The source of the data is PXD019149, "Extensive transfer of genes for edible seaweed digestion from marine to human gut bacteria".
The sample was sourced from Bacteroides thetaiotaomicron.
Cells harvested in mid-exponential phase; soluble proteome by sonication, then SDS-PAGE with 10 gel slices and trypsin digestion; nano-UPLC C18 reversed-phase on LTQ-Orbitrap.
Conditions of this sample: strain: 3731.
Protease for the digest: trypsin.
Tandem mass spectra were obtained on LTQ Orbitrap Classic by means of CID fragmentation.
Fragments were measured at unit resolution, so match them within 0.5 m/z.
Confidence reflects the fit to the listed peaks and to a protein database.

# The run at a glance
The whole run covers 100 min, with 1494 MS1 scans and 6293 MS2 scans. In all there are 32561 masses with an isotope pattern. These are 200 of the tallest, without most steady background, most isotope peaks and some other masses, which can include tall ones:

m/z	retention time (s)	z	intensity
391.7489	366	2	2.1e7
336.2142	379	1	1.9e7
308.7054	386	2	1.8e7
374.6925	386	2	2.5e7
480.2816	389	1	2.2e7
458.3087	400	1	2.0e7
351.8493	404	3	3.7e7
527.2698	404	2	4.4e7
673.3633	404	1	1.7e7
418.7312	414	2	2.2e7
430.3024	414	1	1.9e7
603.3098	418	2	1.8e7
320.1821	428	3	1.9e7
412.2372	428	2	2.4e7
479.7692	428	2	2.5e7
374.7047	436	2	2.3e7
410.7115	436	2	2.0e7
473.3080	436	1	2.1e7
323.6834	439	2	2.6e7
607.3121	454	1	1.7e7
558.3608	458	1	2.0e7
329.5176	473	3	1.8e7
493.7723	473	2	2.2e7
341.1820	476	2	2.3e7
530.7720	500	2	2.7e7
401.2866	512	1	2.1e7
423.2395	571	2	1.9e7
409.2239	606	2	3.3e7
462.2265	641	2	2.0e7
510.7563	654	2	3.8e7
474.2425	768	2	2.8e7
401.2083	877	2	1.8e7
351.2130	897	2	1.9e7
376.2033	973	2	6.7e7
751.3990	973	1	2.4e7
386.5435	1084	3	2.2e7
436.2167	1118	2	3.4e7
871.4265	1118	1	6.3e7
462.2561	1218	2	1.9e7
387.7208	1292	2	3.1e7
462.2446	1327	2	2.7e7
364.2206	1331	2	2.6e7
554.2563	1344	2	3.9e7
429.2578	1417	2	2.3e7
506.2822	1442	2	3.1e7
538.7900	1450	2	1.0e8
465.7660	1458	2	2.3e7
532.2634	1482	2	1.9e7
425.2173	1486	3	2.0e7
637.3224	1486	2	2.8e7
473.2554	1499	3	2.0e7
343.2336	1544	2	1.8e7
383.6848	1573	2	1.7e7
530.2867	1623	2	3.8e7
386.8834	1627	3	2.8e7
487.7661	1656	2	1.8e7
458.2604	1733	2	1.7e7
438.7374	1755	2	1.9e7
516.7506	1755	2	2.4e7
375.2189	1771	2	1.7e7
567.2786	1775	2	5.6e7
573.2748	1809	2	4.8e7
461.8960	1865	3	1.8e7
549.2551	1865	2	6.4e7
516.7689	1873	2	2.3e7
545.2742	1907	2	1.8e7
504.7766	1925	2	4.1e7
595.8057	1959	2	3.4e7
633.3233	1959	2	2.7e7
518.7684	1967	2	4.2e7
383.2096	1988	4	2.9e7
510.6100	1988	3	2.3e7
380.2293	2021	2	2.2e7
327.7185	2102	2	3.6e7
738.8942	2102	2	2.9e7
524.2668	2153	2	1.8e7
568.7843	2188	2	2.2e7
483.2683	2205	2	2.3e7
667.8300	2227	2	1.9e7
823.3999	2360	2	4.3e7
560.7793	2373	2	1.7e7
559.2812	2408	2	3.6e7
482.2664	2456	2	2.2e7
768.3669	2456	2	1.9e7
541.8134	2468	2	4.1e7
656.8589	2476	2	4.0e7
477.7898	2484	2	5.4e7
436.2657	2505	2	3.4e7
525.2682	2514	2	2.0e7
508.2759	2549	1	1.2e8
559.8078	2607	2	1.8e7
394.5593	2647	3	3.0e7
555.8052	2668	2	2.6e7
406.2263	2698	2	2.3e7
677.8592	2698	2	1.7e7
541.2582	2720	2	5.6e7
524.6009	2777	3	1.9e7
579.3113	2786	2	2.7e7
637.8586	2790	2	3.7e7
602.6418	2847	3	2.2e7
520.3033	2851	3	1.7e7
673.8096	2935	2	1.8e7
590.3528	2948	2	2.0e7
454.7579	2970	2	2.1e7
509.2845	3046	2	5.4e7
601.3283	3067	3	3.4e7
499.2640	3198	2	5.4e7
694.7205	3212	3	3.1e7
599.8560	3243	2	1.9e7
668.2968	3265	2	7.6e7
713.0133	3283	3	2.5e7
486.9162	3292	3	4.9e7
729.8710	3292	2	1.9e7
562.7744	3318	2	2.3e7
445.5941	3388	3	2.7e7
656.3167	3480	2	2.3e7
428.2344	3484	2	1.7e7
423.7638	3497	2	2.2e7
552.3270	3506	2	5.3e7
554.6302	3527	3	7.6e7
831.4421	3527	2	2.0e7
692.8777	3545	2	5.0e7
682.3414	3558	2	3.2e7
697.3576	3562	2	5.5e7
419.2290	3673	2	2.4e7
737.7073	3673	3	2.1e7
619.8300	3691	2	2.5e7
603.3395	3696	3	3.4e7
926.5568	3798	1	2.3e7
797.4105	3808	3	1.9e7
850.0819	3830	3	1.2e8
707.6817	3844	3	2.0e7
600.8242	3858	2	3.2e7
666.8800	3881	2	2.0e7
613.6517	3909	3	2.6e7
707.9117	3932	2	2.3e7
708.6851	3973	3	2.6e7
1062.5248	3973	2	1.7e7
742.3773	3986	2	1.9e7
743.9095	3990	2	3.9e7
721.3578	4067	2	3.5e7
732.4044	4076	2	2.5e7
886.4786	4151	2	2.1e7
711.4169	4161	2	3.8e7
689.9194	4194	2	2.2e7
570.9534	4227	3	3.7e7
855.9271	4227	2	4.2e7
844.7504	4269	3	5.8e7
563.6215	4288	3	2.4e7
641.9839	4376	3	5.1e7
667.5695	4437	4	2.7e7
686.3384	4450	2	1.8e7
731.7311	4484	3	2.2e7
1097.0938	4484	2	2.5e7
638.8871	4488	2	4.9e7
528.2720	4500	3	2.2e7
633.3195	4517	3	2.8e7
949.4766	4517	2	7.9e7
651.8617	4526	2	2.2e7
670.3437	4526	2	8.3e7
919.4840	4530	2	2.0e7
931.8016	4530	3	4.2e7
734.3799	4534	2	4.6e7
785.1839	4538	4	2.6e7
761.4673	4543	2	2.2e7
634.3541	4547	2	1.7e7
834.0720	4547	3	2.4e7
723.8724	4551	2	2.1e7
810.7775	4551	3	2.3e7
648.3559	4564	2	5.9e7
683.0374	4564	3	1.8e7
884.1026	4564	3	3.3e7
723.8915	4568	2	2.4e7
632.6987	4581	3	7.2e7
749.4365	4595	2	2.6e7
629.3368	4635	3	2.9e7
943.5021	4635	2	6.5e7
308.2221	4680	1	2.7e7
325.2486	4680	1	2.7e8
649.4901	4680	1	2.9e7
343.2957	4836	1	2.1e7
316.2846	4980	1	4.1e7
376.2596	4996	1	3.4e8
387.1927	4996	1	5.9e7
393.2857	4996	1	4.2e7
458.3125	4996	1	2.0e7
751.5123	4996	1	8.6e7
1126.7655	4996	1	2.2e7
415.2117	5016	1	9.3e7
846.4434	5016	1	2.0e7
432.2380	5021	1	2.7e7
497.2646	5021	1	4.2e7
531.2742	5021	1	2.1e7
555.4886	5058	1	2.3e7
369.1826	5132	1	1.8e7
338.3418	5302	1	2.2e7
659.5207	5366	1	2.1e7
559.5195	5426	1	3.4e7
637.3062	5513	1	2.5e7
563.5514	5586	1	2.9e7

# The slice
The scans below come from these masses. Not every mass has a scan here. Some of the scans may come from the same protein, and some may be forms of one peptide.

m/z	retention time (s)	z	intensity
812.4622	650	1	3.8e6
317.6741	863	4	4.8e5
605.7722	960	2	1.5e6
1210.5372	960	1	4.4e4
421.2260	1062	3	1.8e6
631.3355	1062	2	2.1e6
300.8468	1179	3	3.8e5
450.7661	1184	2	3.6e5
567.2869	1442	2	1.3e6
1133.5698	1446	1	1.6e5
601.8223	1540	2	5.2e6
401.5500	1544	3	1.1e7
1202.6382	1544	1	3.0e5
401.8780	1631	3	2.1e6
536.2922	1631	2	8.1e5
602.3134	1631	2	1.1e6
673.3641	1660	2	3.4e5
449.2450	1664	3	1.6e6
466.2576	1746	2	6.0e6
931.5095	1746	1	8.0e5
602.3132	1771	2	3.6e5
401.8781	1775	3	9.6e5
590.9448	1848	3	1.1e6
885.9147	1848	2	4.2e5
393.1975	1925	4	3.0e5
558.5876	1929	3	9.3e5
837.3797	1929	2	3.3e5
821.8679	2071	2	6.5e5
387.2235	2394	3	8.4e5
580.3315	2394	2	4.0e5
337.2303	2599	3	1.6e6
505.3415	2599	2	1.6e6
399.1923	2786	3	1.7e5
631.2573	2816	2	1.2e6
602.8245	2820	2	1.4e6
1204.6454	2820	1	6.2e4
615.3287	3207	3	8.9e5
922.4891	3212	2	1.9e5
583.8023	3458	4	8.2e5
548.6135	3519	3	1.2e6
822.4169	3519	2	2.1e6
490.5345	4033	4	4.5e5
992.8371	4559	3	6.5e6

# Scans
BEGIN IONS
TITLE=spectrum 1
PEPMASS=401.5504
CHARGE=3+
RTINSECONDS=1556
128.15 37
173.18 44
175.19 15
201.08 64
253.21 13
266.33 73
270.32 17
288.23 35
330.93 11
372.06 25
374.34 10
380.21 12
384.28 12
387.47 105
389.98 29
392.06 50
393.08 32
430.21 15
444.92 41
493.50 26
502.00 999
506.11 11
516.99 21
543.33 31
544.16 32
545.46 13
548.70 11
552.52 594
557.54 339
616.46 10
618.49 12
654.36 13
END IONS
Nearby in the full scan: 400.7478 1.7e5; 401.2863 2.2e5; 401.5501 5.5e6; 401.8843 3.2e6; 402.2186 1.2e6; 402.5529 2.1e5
Suggested sequence: VTNDIELKDR [99%]
Protein: Small ribosomal subunit protein uS5 (rpsE, Q8A493)
What each peak is:
mz,ion
173.18,a2
201.08,b2
266.33,y4^2
387.47,y6^2
444.92,y7^2
502.00,y8^2
543.33,b5
552.52,y9^2

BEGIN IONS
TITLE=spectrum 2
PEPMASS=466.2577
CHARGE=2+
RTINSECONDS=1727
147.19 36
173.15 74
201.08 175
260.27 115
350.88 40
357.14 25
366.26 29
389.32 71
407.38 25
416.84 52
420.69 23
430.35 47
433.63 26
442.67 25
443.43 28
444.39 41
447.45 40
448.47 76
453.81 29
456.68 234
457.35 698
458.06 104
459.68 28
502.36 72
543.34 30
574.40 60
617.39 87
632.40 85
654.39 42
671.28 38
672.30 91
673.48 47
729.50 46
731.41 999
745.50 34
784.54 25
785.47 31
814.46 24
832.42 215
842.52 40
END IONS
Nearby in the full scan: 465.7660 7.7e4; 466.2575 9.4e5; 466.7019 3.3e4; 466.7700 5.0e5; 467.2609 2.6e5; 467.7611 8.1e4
Against scan 1, the neutral mass is about 271.13 Da lighter. Shared peaks include scan 1's b2 and b5. Shifted by that mass, divided by the ion's charge: that scan's y8^2 to 366.26 (y6^2 here), y9^2 to 416.84 (y7^2 here).
Suggested sequence: VTNDIELK [99%]
Protein: Small ribosomal subunit protein uS5 (rpsE, Q8A493)
What each peak is:
mz,ion
147.19,y1
173.15,a2
201.08,b2
260.27,y2
366.26,y6^2
389.32,y3
416.84,y7^2
430.35,b4
457.35,p-H2O^2
458.06,p-NH3^2
502.36,y4
543.34,b5
617.39,y5
654.39,b6-H2O
672.30,b6
673.48,b6 isotope
731.41,y6
785.47,b7
814.46,y7-H2O
832.42,y7

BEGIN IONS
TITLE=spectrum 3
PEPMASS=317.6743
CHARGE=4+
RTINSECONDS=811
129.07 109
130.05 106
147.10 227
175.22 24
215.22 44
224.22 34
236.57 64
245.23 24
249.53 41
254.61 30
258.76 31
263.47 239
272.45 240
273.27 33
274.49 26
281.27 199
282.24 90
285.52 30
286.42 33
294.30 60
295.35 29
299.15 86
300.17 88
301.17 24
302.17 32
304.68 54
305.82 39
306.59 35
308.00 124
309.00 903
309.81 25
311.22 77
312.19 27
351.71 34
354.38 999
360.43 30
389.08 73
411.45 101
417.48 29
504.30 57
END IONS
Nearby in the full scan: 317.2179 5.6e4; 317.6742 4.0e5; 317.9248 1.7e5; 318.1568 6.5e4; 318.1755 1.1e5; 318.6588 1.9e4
Suggested sequence: SKGSSNPHNLVK [98%]
Protein: Small ribosomal subunit protein uS5 (rpsE, Q8A493)
What each peak is:
mz,ion
129.07,y1-H2O
147.10,y1
245.23,a3
281.27,b6^2
354.38,y6^2
411.45,y7^2

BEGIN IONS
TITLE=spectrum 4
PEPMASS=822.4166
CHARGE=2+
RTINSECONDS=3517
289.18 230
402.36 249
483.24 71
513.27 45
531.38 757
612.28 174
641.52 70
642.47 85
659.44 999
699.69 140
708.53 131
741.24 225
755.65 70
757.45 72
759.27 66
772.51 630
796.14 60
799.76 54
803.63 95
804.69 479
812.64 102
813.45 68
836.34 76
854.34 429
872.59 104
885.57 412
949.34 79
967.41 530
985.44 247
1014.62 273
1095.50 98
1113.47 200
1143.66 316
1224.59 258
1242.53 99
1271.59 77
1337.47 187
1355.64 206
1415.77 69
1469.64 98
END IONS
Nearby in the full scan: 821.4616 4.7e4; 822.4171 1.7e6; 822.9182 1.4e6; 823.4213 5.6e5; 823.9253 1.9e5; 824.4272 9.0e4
Suggested sequence: EVGSQEELLQELNR [99%]
Protein: Arginine repressor (argR, Q8A1A4)
What each peak is:
mz,ion
289.18,y2
402.36,y3
483.24,b5-H2O
513.27,y4-H2O
531.38,y4
612.28,b6-H2O
641.52,y5-H2O
642.47,y5-NH3
659.44,y5
699.69,y12-H2O^2
708.53,y12^2
741.24,b7-H2O
755.65,y6-NH3
759.27,b7
772.51,y6
854.34,b8-H2O
872.59,b8
885.57,y7
967.41,b9-H2O
985.44,b9
1014.62,y8
1095.50,b10-H2O
1113.47,b10
1143.66,y9
1224.59,b11-H2O
1242.53,b11
1271.59,y10
1355.64,b12
1415.77,y12
1469.64,b13

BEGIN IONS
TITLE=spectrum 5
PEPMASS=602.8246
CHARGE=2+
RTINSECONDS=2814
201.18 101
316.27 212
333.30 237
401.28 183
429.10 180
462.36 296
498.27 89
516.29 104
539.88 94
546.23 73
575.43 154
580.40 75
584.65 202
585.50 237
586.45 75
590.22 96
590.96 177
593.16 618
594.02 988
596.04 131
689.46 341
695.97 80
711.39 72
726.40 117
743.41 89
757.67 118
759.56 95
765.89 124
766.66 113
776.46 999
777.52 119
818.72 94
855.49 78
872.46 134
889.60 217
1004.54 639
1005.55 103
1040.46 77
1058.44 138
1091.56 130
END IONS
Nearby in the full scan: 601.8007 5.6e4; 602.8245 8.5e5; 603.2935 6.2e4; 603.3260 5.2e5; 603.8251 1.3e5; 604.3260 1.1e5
Suggested sequence: LSDLSNLESVK [99%]
Protein: SRPBCC family protein (KQP68_04915, A0ABD7U7N4)
What each peak is:
mz,ion
201.18,b2
316.27,b3 or y3-NH3
333.30,y3
401.28,a4
462.36,y4
498.27,b5-H2O
516.29,b5
546.23,y10^2
575.43,y5
594.02,p-H2O^2
689.46,y6
726.40,b7-NH3
743.41,b7
776.46,y7
777.52,y7 isotope
855.49,b8-NH3
872.46,b8
889.60,y8
1004.54,y9
1005.55,y9 isotope
1040.46,b10-H2O
1058.44,b10
1091.56,y10

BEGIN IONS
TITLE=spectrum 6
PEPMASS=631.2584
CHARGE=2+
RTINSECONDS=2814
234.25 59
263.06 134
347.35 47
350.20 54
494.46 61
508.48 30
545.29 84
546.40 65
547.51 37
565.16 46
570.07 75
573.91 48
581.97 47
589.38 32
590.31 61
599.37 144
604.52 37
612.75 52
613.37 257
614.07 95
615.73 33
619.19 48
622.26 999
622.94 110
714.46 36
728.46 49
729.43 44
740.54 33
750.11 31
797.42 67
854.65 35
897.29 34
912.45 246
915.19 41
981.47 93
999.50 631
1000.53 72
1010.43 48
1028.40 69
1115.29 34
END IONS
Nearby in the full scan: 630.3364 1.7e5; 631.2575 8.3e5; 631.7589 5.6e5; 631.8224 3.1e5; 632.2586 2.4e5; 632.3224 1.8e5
Suggested sequence: unidentified

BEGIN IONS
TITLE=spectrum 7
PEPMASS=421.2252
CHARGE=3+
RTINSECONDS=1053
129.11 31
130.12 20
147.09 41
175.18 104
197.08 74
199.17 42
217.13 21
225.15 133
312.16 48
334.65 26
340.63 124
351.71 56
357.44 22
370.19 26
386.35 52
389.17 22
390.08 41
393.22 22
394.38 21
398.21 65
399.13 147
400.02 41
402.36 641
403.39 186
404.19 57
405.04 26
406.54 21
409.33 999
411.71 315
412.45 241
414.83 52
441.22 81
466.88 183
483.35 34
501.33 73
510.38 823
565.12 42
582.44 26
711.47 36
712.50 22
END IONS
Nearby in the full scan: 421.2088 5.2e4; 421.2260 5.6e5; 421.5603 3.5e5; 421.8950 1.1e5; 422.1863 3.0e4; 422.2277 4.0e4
Suggested sequence: EISETNEAIKK [99%]
Protein: DUF4296 domain-containing protein (BatF92_13850, A0A139JW95)
What each peak is:
mz,ion
147.09,y1
225.15,b2-H2O
312.16,b3-H2O
340.63,y9^3
351.71,y6^2
402.36,y7^2 or b7^2
441.22,b4-H2O or y4-H2O
466.88,y8^2
510.38,y9^2

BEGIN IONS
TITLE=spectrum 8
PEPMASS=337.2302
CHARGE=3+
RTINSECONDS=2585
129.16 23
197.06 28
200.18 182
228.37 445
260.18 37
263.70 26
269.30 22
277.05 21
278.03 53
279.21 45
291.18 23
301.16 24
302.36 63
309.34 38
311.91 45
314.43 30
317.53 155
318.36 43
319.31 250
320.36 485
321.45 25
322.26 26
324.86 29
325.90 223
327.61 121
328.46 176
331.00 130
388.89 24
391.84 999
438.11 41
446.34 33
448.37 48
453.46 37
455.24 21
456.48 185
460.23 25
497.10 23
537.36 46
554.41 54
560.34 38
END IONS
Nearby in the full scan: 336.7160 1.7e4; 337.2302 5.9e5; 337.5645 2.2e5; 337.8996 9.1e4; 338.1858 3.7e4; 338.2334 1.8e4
Suggested sequence: NLVKVPVLK [99%]
Protein: Small ribosomal subunit protein uS5 (rpsE, Q8A493)
What each peak is:
mz,ion
200.18,a2
228.37,b2 or b4^2
309.34,b3-H2O
317.53,b6-H2O^2
391.84,y7^2
456.48,y4
554.41,b5

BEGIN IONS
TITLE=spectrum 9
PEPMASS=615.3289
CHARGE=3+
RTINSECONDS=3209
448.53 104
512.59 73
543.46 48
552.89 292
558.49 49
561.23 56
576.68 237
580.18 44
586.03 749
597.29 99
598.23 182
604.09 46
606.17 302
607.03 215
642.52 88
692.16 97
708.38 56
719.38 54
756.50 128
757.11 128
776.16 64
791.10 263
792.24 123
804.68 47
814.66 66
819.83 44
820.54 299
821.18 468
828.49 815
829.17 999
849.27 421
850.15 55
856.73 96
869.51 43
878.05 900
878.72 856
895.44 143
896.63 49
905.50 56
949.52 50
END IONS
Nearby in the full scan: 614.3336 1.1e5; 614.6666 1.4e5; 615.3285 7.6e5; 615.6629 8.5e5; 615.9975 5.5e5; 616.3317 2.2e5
Suggested sequence: FGGAEVFIKPASHGTGVVA [99%]
Protein: Small ribosomal subunit protein uS5 (rpsE, Q8A493)
What each peak is:
mz,ion
448.53,y10^2
512.59,y11^2
552.89,b17^3
561.23,b6
586.03,b18^3
642.52,y13^2
692.16,y14^2
708.38,b7
756.50,y15^2
820.54,y17^2
828.49,b17^2
849.27,y18^2
878.05,b18^2
895.44,y10
896.63,y10 isotope
949.52,b9

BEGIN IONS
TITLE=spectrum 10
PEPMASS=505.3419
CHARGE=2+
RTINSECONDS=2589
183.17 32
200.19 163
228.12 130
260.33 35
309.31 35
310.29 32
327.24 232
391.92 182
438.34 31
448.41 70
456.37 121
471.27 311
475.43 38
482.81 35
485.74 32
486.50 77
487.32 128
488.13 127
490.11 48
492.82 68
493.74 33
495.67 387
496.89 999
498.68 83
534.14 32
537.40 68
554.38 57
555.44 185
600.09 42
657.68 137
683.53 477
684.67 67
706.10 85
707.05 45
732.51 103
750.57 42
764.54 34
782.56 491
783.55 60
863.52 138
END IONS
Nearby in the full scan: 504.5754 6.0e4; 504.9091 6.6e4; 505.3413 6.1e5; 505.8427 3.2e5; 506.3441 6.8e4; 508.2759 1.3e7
Same neutral mass as scan 8, at another charge and at about the same time. The peaks in common include that scan's b5, y4 and y7^2.
Suggested sequence: NLVKVPVLK [99%]
Protein: Small ribosomal subunit protein uS5 (rpsE, Q8A493)
What each peak is:
mz,ion
200.19,a2
228.12,b2
260.33,y2
309.31,b3-H2O
327.24,b3
391.92,y7^2
448.41,y8^2
456.37,y4
554.38,b5
555.44,y5
683.53,y6
684.67,y6 isotope
732.51,b7-H2O
750.57,b7
764.54,y7-H2O
782.56,y7
783.55,y7 isotope
863.52,b8

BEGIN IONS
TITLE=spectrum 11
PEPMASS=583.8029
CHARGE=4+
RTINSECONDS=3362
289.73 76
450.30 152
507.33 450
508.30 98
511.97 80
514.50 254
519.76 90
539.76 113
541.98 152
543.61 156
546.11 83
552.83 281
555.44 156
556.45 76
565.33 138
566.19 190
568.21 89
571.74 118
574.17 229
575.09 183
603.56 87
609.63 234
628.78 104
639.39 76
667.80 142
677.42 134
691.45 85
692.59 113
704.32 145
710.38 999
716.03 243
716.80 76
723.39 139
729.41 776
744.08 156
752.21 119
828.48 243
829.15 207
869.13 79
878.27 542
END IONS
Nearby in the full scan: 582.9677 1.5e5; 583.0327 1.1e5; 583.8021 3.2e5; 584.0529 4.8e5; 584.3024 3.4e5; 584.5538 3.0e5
Relative to scan 9, the neutral mass is about 488.22 Da heavier. The peaks in common include scan 9's b17^2 and b18^2. Moved by the same mass, divided by the ion's charge: scan 9's y10^2 to 692.59 (y15^2 here).
Suggested sequence: FGGAEVFIKPASHGTGVVAGGAM(ox)R [90%]
Protein: Small ribosomal subunit protein uS5 (rpsE, Q8A493)
What each peak is:
mz,ion
289.73,y6^2
450.30,y4
507.33,y5
508.30,y5 isotope
609.63,b19^3
677.42,y7
692.59,y15^2
710.38,y22^3
729.41,y23^3
828.48,b17^2
869.13,b18-H2O^2
878.27,b18^2

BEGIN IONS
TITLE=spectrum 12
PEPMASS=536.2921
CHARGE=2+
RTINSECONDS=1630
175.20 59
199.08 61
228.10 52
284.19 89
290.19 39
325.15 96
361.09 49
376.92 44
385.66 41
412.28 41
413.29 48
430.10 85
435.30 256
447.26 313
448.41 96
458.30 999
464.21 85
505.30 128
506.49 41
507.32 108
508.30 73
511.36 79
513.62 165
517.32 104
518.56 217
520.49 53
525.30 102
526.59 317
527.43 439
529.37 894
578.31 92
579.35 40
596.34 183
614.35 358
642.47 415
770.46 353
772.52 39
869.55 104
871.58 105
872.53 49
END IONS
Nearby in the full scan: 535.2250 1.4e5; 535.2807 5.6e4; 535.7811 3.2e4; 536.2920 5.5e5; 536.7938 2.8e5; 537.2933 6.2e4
Suggested sequence: TTVQLAPGER [99%]
Protein: Iron dicitrate transporter FecR (BatF92_12940, A0A139JWB5)
What each peak is:
mz,ion
284.19,b3-H2O
361.09,y3
376.92,y7-H2O^2
412.28,b4-H2O
413.29,b4-NH3
435.30,y8^2
458.30,y4
511.36,y5-H2O
525.30,b5-H2O
527.43,p-H2O^2
529.37,y5
596.34,b6-H2O
614.35,b6
642.47,y6
770.46,y7
869.55,y8

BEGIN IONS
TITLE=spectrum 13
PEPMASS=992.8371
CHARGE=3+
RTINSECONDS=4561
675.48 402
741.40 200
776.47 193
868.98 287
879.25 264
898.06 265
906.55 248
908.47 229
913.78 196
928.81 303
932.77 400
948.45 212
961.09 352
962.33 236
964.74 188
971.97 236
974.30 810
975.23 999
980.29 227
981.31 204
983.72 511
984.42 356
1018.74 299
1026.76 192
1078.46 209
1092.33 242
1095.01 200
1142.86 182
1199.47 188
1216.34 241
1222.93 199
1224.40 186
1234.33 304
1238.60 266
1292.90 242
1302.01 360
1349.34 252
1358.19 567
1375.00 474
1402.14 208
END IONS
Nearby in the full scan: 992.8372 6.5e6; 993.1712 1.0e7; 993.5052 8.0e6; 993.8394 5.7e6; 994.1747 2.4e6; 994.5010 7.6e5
Suggested sequence: EVGSQEELLQELNREGFELTQATLSR [90%]
Protein: Arginine repressor (argR, Q8A1A4)
What each peak is:
mz,ion
675.48,y6
741.40,b7-H2O
776.47,y7
868.98,y22^3 or b15-H2O^2
906.55,b16^2
932.77,y16^2
980.29,b17^2
1018.74,y9
1238.60,y21^2
1302.01,b23^2
1349.34,b24-H2O^2
1358.19,b24^2
1375.00,y24^2
1402.14,b25^2

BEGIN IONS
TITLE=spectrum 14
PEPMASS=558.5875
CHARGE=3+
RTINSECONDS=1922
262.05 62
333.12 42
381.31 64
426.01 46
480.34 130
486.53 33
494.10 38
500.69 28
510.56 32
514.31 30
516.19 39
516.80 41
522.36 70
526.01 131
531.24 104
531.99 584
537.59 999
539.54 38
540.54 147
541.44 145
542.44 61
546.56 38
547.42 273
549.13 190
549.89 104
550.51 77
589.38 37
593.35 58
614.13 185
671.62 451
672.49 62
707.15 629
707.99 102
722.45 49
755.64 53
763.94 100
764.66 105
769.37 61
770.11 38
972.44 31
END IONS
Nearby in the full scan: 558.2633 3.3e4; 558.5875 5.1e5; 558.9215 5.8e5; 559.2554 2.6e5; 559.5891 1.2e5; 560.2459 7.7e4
Suggested sequence: M(ox)NADM(ox)NDKEIVFSK [99%]
Protein: PUR family DNA/RNA-binding protein (KQP74_12720, A0AB38U7G6)
What each peak is:
mz,ion
262.05,b2
333.12,b3
381.31,y3
426.01,y7^2
480.34,y4
531.24,y9-H2O^2
540.54,y9^2
593.35,y5
614.13,y10^2
671.62,y11^2
707.15,y12^2
722.45,y6
763.94,y13^2
764.66,b13^2

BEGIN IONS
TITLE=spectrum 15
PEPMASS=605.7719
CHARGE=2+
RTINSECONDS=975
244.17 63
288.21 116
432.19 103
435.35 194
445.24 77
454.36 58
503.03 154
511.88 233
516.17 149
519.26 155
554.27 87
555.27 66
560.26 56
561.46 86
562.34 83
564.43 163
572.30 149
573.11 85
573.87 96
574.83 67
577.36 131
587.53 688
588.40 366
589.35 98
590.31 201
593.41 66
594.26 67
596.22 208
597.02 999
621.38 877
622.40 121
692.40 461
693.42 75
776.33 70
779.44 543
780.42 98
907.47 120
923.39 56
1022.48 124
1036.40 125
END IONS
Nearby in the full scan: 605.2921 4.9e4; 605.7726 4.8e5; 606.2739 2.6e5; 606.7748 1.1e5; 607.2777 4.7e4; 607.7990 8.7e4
Suggested sequence: STDQSAGEM(ox)LR [99%]
Protein: Arginine repressor (argR, Q8A1A4)
What each peak is:
mz,ion
288.21,y2
432.19,b4
435.35,y3
445.24,y8-H2O^2
454.36,y8^2
511.88,y9^2
519.26,b5
564.43,y4
572.30,b6-H2O
590.31,b6
597.02,p-H2O^2
621.38,y5
622.40,y5 isotope
692.40,y6
693.42,y6 isotope
776.33,b8
779.44,y7
780.42,y7 isotope
907.47,y8
923.39,b9
1022.48,y9
1036.40,b10

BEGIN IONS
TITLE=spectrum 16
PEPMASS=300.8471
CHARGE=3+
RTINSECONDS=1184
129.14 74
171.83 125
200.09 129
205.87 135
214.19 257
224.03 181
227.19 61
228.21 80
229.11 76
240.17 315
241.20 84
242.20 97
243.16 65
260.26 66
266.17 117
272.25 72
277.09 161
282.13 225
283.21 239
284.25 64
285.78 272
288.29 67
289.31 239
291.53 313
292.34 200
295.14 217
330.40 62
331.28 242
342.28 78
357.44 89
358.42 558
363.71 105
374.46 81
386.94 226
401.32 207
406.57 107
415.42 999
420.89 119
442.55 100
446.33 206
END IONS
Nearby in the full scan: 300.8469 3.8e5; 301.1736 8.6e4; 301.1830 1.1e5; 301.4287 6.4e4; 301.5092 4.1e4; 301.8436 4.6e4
Suggested sequence: ANRLDAIK [99%]
Protein: Arginine repressor (argR, Q8A1A4)
What each peak is:
mz,ion
129.14,y1-H2O
171.83,b3^2
228.21,b4^2
242.20,y2-H2O
260.26,y2
285.78,b5^2
295.14,p-H2O^3
331.28,y3
342.28,b3
358.42,y6^2
415.42,y7^2
446.33,y4

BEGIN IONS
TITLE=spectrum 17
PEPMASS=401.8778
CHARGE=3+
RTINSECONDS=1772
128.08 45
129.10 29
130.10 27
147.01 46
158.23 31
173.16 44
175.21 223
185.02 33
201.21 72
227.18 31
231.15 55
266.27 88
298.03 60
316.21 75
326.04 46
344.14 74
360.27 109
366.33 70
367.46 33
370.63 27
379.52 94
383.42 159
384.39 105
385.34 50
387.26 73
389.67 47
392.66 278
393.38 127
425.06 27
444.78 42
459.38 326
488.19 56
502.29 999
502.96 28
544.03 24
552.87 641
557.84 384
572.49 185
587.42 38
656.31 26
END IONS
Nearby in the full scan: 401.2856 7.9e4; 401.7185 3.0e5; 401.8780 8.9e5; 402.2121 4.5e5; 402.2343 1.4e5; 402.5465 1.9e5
Against scan 1, the neutral mass is about 0.98 Da heavier. Recurring here: that scan's b2, y4^2, y6^2, y7^2, y8^2 and y9^2.
Suggested sequence: VTN(deam)DIELKDR [99%]
Protein: Small ribosomal subunit protein uS5 (rpsE, Q8A493)
What each peak is:
mz,ion
173.16,a2
175.21,y1
201.21,b2
266.27,y4^2
316.21,b3
387.26,y6^2
444.78,y7^2
502.29,y8^2
552.87,y9^2

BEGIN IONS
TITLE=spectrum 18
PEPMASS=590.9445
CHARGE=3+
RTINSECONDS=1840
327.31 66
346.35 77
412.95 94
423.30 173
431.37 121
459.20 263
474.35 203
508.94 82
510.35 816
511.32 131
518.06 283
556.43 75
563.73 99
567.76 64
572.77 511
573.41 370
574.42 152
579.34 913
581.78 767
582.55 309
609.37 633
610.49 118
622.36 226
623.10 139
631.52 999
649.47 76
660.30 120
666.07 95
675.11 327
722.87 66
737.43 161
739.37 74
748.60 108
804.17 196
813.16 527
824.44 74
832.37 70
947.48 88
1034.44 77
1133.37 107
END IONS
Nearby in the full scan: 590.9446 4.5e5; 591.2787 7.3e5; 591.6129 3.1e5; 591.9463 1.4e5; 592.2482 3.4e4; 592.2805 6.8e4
Suggested sequence: KVVM(ox)GEGDDSQVSFEK [99%]
Protein: PUR family DNA/RNA-binding protein (KQP74_12720, A0AB38U7G6)
What each peak is:
mz,ion
327.31,b3
412.95,y7^2
423.30,y3
474.35,b4
508.94,b10-H2O^2
510.35,y4
511.32,y4 isotope
518.06,b10^2
556.43,y10^2
572.77,b11-H2O^2
581.78,b11^2
609.37,y5
610.49,y5 isotope
622.36,b12-H2O^2
631.52,b12^2
649.47,y12^2
660.30,b6
666.07,b13-H2O^2
675.11,b13^2
722.87,y13^2
737.43,y6
739.37,b14-H2O^2
748.60,b14^2
804.17,b15-H2O^2
813.16,b15^2
824.44,y7
832.37,b8
947.48,b9
1034.44,b10

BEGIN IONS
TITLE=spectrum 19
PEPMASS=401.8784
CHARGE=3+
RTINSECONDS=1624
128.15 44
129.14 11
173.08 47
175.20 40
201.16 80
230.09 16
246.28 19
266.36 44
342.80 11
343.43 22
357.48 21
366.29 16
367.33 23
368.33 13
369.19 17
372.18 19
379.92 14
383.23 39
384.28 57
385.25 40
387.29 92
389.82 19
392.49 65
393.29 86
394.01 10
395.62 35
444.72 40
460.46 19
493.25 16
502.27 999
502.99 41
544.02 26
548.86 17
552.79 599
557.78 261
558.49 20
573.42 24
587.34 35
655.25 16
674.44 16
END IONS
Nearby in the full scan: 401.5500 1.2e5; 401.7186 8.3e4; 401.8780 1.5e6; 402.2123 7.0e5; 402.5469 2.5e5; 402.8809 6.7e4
Same precursor as scan 17, but 2 min earlier. Recurring here: scan 17's b2, y1, y4^2, y6^2, y7^2, y8^2 and y9^2.
Suggested sequence: VTN(deam)DIELKDR [99%]
Protein: Small ribosomal subunit protein uS5 (rpsE, Q8A493)
What each peak is:
mz,ion
173.08,a2
175.20,y1
201.16,b2
266.36,y4^2
387.29,y6^2
444.72,y7^2
502.27,y8^2
552.79,y9^2

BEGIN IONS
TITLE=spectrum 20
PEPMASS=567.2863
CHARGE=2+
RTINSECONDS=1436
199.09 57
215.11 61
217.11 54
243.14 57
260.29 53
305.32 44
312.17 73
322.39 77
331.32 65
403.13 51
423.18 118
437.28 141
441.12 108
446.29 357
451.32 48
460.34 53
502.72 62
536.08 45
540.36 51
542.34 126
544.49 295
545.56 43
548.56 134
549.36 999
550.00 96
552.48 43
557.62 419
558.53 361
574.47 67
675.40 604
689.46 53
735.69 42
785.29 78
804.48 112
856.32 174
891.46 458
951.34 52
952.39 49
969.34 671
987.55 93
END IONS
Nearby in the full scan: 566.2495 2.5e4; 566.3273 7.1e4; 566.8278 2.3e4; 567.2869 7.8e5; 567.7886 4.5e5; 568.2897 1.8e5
Suggested sequence: EISETNEAIK [99%]
Protein: DUF4296 domain-containing protein (BatF92_13850, A0A139JW95)
What each peak is:
mz,ion
215.11,a2
260.29,y2
312.17,b3-H2O
331.32,y3
437.28,y8-H2O^2
441.12,b4-H2O
446.29,y8^2
460.34,y4
542.34,b5-H2O
574.47,y5
675.40,y6
785.29,b7-H2O
804.48,y7
856.32,b8-H2O
891.46,y8
987.55,b9

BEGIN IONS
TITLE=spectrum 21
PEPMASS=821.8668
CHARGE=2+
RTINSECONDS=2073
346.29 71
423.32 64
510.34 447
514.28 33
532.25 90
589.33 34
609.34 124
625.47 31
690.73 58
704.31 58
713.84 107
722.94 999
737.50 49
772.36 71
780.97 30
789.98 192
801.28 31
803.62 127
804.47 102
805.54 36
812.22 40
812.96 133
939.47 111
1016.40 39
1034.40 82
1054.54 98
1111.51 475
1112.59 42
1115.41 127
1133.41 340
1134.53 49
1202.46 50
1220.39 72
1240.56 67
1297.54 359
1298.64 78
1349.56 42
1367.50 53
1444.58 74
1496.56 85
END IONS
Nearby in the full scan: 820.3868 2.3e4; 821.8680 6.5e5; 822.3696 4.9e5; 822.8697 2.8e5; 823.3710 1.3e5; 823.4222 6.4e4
Relative to scan 18, the neutral mass is about 128.09 Da lighter. Recurring here: scan 18's y3, y4, y5, y6 and y13^2. Shifted by that mass: scan 18's b4 to 346.29 (b3 here), b6 to 532.25 (b5 here), b8 to 704.31 (b7 here).
Suggested sequence: VVM(ox)GEGDDSQVSFEK [99%]
Protein: PUR family DNA/RNA-binding protein (KQP74_12720, A0AB38U7G6)
What each peak is:
mz,ion
346.29,b3
423.32,y3
510.34,y4
514.28,b5-H2O
532.25,b5
589.33,b6
609.34,y5
704.31,b7
713.84,y13-H2O^2
722.94,y13^2
737.50,y6
772.36,y14^2
801.28,b8-H2O
812.96,p-H2O^2
939.47,y8
1016.40,b10-H2O
1034.40,b10
1054.54,y9
1111.51,y10
1112.59,y10 isotope
1115.41,b11-H2O
1133.41,b11
1134.53,b11 isotope
1202.46,b12-H2O
1220.39,b12
1240.56,y11
1297.54,y12
1298.64,y12 isotope
1349.56,b13-H2O
1367.50,b13
1444.58,y13
1496.56,b14

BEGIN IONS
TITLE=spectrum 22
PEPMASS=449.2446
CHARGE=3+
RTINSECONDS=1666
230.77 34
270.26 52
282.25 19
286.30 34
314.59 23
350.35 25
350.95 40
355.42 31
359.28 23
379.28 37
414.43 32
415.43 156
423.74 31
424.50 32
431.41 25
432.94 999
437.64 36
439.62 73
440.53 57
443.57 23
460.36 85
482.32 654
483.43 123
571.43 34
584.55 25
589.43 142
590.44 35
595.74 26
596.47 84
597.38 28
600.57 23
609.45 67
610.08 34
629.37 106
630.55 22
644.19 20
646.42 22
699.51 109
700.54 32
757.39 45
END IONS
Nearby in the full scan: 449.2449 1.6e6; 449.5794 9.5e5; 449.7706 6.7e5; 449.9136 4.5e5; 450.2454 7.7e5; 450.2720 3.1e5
Suggested sequence: RIPDFQEGQKK [99%]
Protein: DUF4296 domain-containing protein (BatF92_13850, A0A139JW95)
What each peak is:
mz,ion
270.26,b2
359.28,y6^2
379.28,b6^2
432.94,y7^2
460.36,y4
482.32,b4
483.43,b4 isotope
589.43,y5
590.44,y5 isotope
629.37,b5
630.55,b5 isotope
699.51,y6-H2O
700.54,y6-H2O isotope
757.39,b6

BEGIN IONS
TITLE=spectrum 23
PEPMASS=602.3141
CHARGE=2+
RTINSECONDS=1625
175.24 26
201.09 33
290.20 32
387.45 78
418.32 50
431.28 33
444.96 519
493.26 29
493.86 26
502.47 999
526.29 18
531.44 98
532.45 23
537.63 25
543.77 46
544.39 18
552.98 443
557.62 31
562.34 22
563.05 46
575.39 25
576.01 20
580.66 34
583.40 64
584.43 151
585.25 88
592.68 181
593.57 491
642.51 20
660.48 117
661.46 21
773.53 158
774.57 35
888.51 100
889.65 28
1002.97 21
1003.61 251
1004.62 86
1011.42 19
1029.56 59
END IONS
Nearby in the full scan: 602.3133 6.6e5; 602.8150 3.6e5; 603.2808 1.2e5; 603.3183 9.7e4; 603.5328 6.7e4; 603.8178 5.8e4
The same neutral mass as scan 19, at another charge and at about the same time. The peaks in common include that scan's b2, y1, y6^2, y7^2, y8^2 and y9^2.
Suggested sequence: VTN(deam)DIELKDR [99%]
Protein: Small ribosomal subunit protein uS5 (rpsE, Q8A493)
What each peak is:
mz,ion
175.24,y1
201.09,b2
290.20,y2
387.45,y6^2
418.32,y3
431.28,b4
444.96,y7^2
502.47,y8^2
526.29,b5-H2O
531.44,y4
532.45,y4 isotope
544.39,b5
552.98,y9^2
593.57,p-H2O^2
642.51,y5-H2O
660.48,y5
661.46,y5 isotope
773.53,y6
774.57,y6 isotope
888.51,y7
889.65,y7 isotope
1003.61,y8
1004.62,y8 isotope
1029.56,b9

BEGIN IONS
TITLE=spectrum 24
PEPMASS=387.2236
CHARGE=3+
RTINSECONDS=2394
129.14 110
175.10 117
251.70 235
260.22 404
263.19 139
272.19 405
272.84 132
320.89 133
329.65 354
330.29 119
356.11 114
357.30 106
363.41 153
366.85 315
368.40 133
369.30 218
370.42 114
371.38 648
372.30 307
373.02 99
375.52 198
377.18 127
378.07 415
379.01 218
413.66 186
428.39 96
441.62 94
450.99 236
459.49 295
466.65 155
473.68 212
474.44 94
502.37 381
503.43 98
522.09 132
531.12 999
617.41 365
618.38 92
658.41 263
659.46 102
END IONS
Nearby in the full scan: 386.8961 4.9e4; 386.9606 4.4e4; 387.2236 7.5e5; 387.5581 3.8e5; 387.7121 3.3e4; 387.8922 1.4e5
Relative to scan 2, the neutral mass is about 228.15 Da heavier. Recurring here: scan 2's y2, y4 and y5. Moved by the same mass, divided by the ion's charge: that scan's b4 to 658.41 (b6 here), y7^2 to 531.12 (y9^2 here).
Suggested sequence: VKVTN(deam)DIELK [95%]
Protein: Small ribosomal subunit protein uS5 (rpsE, Q8A493)
What each peak is:
mz,ion
129.14,y1-H2O
260.22,y2
272.19,b5^2
320.89,b6-H2O^2
329.65,b6^2
366.85,y6^2
428.39,b4
450.99,b8^2
466.65,y8^2
502.37,y4
503.43,y4 isotope
531.12,y9^2
617.41,y5
618.38,y5 isotope
658.41,b6
659.46,b6 isotope

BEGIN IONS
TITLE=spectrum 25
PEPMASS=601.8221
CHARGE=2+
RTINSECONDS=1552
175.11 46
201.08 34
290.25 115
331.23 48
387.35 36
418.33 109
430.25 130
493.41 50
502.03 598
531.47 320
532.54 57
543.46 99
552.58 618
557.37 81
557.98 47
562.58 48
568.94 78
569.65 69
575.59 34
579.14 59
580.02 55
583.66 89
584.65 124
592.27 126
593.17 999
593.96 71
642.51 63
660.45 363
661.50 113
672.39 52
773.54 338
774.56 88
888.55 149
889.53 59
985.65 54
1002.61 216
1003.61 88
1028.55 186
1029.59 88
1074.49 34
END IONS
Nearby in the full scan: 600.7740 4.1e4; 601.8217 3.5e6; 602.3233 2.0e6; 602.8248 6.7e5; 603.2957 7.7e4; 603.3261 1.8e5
The same neutral mass as scan 1, in a different charge state and at about the same time. The peaks in common include that scan's b2, b5, y6^2, y8^2 and y9^2.
Suggested sequence: VTNDIELKDR [99%]
Protein: Small ribosomal subunit protein uS5 (rpsE, Q8A493)
What each peak is:
mz,ion
175.11,y1
201.08,b2
290.25,y2
387.35,y6^2
418.33,y3
430.25,b4
502.03,y8^2
531.47,y4
532.54,y4 isotope
543.46,b5
552.58,y9^2
593.17,p-H2O^2
642.51,y5-H2O
660.45,y5
661.50,y5 isotope
672.39,b6
773.54,y6
774.56,y6 isotope
888.55,y7
889.53,y7 isotope
985.65,y8-NH3
1002.61,y8
1003.61,y8 isotope
1028.55,b9
1029.59,b9 isotope

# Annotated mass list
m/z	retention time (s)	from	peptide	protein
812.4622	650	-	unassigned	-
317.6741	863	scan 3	SKGSSNPHNLVK	rpsE
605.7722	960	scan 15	STDQSAGEM(ox)LR	argR
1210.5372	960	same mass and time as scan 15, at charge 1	STDQSAGEM(ox)LR	argR
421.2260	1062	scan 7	EISETNEAIKK	DUF4296 domain-containing protein (A0A139JW95)
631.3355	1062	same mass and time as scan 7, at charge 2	EISETNEAIKK	DUF4296 domain-containing protein (A0A139JW95)
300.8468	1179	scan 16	ANRLDAIK	argR
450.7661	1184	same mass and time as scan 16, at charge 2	ANRLDAIK	argR
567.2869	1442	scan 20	EISETNEAIK	DUF4296 domain-containing protein (A0A139JW95)
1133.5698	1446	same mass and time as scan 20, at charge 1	EISETNEAIK	DUF4296 domain-containing protein (A0A139JW95)
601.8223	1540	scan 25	VTNDIELKDR	rpsE
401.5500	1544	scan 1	VTNDIELKDR	rpsE
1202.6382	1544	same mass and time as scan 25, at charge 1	VTNDIELKDR	rpsE
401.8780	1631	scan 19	VTN(deam)DIELKDR	rpsE
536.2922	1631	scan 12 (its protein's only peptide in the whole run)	TTVQLAPGER	Iron dicitrate transporter FecR (A0A139JWB5) (rests on one peptide)
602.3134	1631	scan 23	VTN(deam)DIELKDR	rpsE
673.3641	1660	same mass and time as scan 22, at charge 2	RIPDFQEGQKK	DUF4296 domain-containing protein (A0A139JW95)
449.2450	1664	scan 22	RIPDFQEGQKK	DUF4296 domain-containing protein (A0A139JW95)
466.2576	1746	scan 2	VTNDIELK	rpsE
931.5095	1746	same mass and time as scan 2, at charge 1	VTNDIELK	rpsE
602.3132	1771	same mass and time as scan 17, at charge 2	VTN(deam)DIELKDR	rpsE
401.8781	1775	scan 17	VTN(deam)DIELKDR	rpsE
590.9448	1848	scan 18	KVVM(ox)GEGDDSQVSFEK	PUR family DNA/RNA-binding protein (A0AB38U7G6)
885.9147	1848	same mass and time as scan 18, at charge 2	KVVM(ox)GEGDDSQVSFEK	PUR family DNA/RNA-binding protein (A0AB38U7G6)
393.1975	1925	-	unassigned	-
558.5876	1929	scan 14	M(ox)NADM(ox)NDKEIVFSK	PUR family DNA/RNA-binding protein (A0AB38U7G6)
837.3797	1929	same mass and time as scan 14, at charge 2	M(ox)NADM(ox)NDKEIVFSK	PUR family DNA/RNA-binding protein (A0AB38U7G6)
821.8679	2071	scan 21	VVM(ox)GEGDDSQVSFEK	PUR family DNA/RNA-binding protein (A0AB38U7G6)
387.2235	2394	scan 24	VKVTN(deam)DIELK	rpsE
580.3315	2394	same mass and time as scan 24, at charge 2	VKVTN(deam)DIELK	rpsE
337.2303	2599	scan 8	NLVKVPVLK	rpsE
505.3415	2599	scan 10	NLVKVPVLK	rpsE
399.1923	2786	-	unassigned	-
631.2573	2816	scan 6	unassigned	-
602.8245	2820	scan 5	LSDLSNLESVK	SRPBCC family protein (A0ABD7U7N4)
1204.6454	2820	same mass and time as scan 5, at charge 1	LSDLSNLESVK	SRPBCC family protein (A0ABD7U7N4)
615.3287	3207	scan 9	FGGAEVFIKPASHGTGVVA	rpsE
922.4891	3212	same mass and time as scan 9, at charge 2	FGGAEVFIKPASHGTGVVA	rpsE
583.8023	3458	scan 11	FGGAEVFIKPASHGTGVVAGGAM(ox)R	rpsE
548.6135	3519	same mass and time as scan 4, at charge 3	EVGSQEELLQELNR	argR
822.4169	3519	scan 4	EVGSQEELLQELNR	argR
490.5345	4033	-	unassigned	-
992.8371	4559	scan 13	EVGSQEELLQELNREGFELTQATLSR	argR

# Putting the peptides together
- Scans 1, 2, 3, 8, 9, 10, 11, 17, 19, 23, 24 and 25: 7 peptides of Small ribosomal subunit protein uS5 (rpsE, Q8A493). These scans cover residues 8-19, 75-83, 94-117 and 132-143 of its 172 residues.
- Scans 4, 13, 15 and 16: 4 peptides of Arginine repressor (argR, Q8A1A4). These scans cover residues 5-12, 19-44 and 74-84 of its 157 residues.
- Scans 7, 20 and 22: 3 peptides of DUF4296 domain-containing protein (BatF92_13850, A0A139JW95). These scans cover residues 102-112 and 122-132 of its 132 residues.
- Scans 14, 18 and 21: 3 peptides of PUR family DNA/RNA-binding protein (KQP74_12720, A0AB38U7G6). These scans cover residues 8-21 and 51-66 of its 134 residues.